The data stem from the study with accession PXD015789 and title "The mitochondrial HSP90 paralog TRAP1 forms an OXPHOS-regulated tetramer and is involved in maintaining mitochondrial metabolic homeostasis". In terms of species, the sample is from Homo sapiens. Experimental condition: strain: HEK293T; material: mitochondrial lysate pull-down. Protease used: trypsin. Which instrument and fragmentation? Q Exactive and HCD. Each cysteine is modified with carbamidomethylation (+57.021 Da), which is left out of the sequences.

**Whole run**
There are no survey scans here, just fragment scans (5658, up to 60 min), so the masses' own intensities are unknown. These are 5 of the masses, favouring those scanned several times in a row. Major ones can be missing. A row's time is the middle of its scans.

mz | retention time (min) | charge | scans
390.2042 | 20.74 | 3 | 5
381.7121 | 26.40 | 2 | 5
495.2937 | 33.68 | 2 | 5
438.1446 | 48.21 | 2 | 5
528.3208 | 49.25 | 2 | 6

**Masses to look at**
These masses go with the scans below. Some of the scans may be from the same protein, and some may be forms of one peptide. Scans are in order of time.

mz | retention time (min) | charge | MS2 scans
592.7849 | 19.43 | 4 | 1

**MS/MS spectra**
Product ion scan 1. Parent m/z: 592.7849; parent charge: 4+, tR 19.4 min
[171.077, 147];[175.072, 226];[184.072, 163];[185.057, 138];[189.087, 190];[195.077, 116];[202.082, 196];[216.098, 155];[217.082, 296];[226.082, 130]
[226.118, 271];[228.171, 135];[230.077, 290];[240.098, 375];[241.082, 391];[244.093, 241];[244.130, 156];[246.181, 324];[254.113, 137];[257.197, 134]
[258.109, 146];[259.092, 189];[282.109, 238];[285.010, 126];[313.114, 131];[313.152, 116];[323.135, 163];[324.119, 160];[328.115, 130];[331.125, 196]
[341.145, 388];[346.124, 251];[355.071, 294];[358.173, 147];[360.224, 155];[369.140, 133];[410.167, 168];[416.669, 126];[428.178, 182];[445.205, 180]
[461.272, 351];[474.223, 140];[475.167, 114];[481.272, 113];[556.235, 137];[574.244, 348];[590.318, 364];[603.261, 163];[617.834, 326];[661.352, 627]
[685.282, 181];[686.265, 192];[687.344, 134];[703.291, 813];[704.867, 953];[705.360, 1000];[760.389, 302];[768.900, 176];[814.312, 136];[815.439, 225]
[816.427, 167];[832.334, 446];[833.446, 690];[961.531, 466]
Identified fragments: none
Possible identities: no peptide assigned

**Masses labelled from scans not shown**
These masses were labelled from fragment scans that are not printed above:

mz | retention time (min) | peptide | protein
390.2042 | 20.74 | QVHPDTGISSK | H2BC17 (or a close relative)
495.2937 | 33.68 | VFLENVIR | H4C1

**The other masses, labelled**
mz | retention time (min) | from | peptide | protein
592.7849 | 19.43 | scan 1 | not assigned | -
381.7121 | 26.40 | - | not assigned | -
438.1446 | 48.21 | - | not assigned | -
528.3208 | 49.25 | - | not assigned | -